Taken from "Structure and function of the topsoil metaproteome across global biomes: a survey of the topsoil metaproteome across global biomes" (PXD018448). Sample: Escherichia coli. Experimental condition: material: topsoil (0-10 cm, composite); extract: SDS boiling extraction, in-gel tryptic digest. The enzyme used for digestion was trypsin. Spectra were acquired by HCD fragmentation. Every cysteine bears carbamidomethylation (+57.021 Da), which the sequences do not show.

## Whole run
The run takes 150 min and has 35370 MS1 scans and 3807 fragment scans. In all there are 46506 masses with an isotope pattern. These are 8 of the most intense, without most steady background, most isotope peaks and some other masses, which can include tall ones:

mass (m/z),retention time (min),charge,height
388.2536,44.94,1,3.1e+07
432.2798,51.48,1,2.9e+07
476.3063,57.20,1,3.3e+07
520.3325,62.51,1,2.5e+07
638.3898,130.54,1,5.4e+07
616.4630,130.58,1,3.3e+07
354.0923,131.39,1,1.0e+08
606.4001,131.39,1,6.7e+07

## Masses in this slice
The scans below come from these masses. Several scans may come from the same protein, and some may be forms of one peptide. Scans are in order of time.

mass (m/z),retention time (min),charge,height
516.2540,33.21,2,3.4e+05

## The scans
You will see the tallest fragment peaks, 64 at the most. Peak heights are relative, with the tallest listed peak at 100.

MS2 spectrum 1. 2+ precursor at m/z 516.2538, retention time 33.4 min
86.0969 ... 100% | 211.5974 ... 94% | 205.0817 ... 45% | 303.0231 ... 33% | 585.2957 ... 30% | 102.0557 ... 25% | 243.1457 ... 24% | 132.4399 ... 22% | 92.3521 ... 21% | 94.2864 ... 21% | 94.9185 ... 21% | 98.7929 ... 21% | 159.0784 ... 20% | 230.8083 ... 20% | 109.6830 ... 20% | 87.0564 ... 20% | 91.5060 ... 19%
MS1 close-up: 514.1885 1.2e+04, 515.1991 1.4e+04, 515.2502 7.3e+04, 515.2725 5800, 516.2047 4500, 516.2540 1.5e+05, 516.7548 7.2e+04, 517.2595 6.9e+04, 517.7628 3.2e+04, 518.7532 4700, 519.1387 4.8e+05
Proposed peptide: NKLNDLEDA
Conf.: medium
Ion assignments: 86.10: imm L/I | 87.06: a1 | 102.06: imm E | 205.08: y2 | 243.15: b2 | 585.30: b5

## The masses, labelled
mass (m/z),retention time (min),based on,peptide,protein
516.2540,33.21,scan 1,NKLNDLEDA (uncertain),"KRT1 of Homo sapiens (or a close relative), a contaminant, if the peptide is right"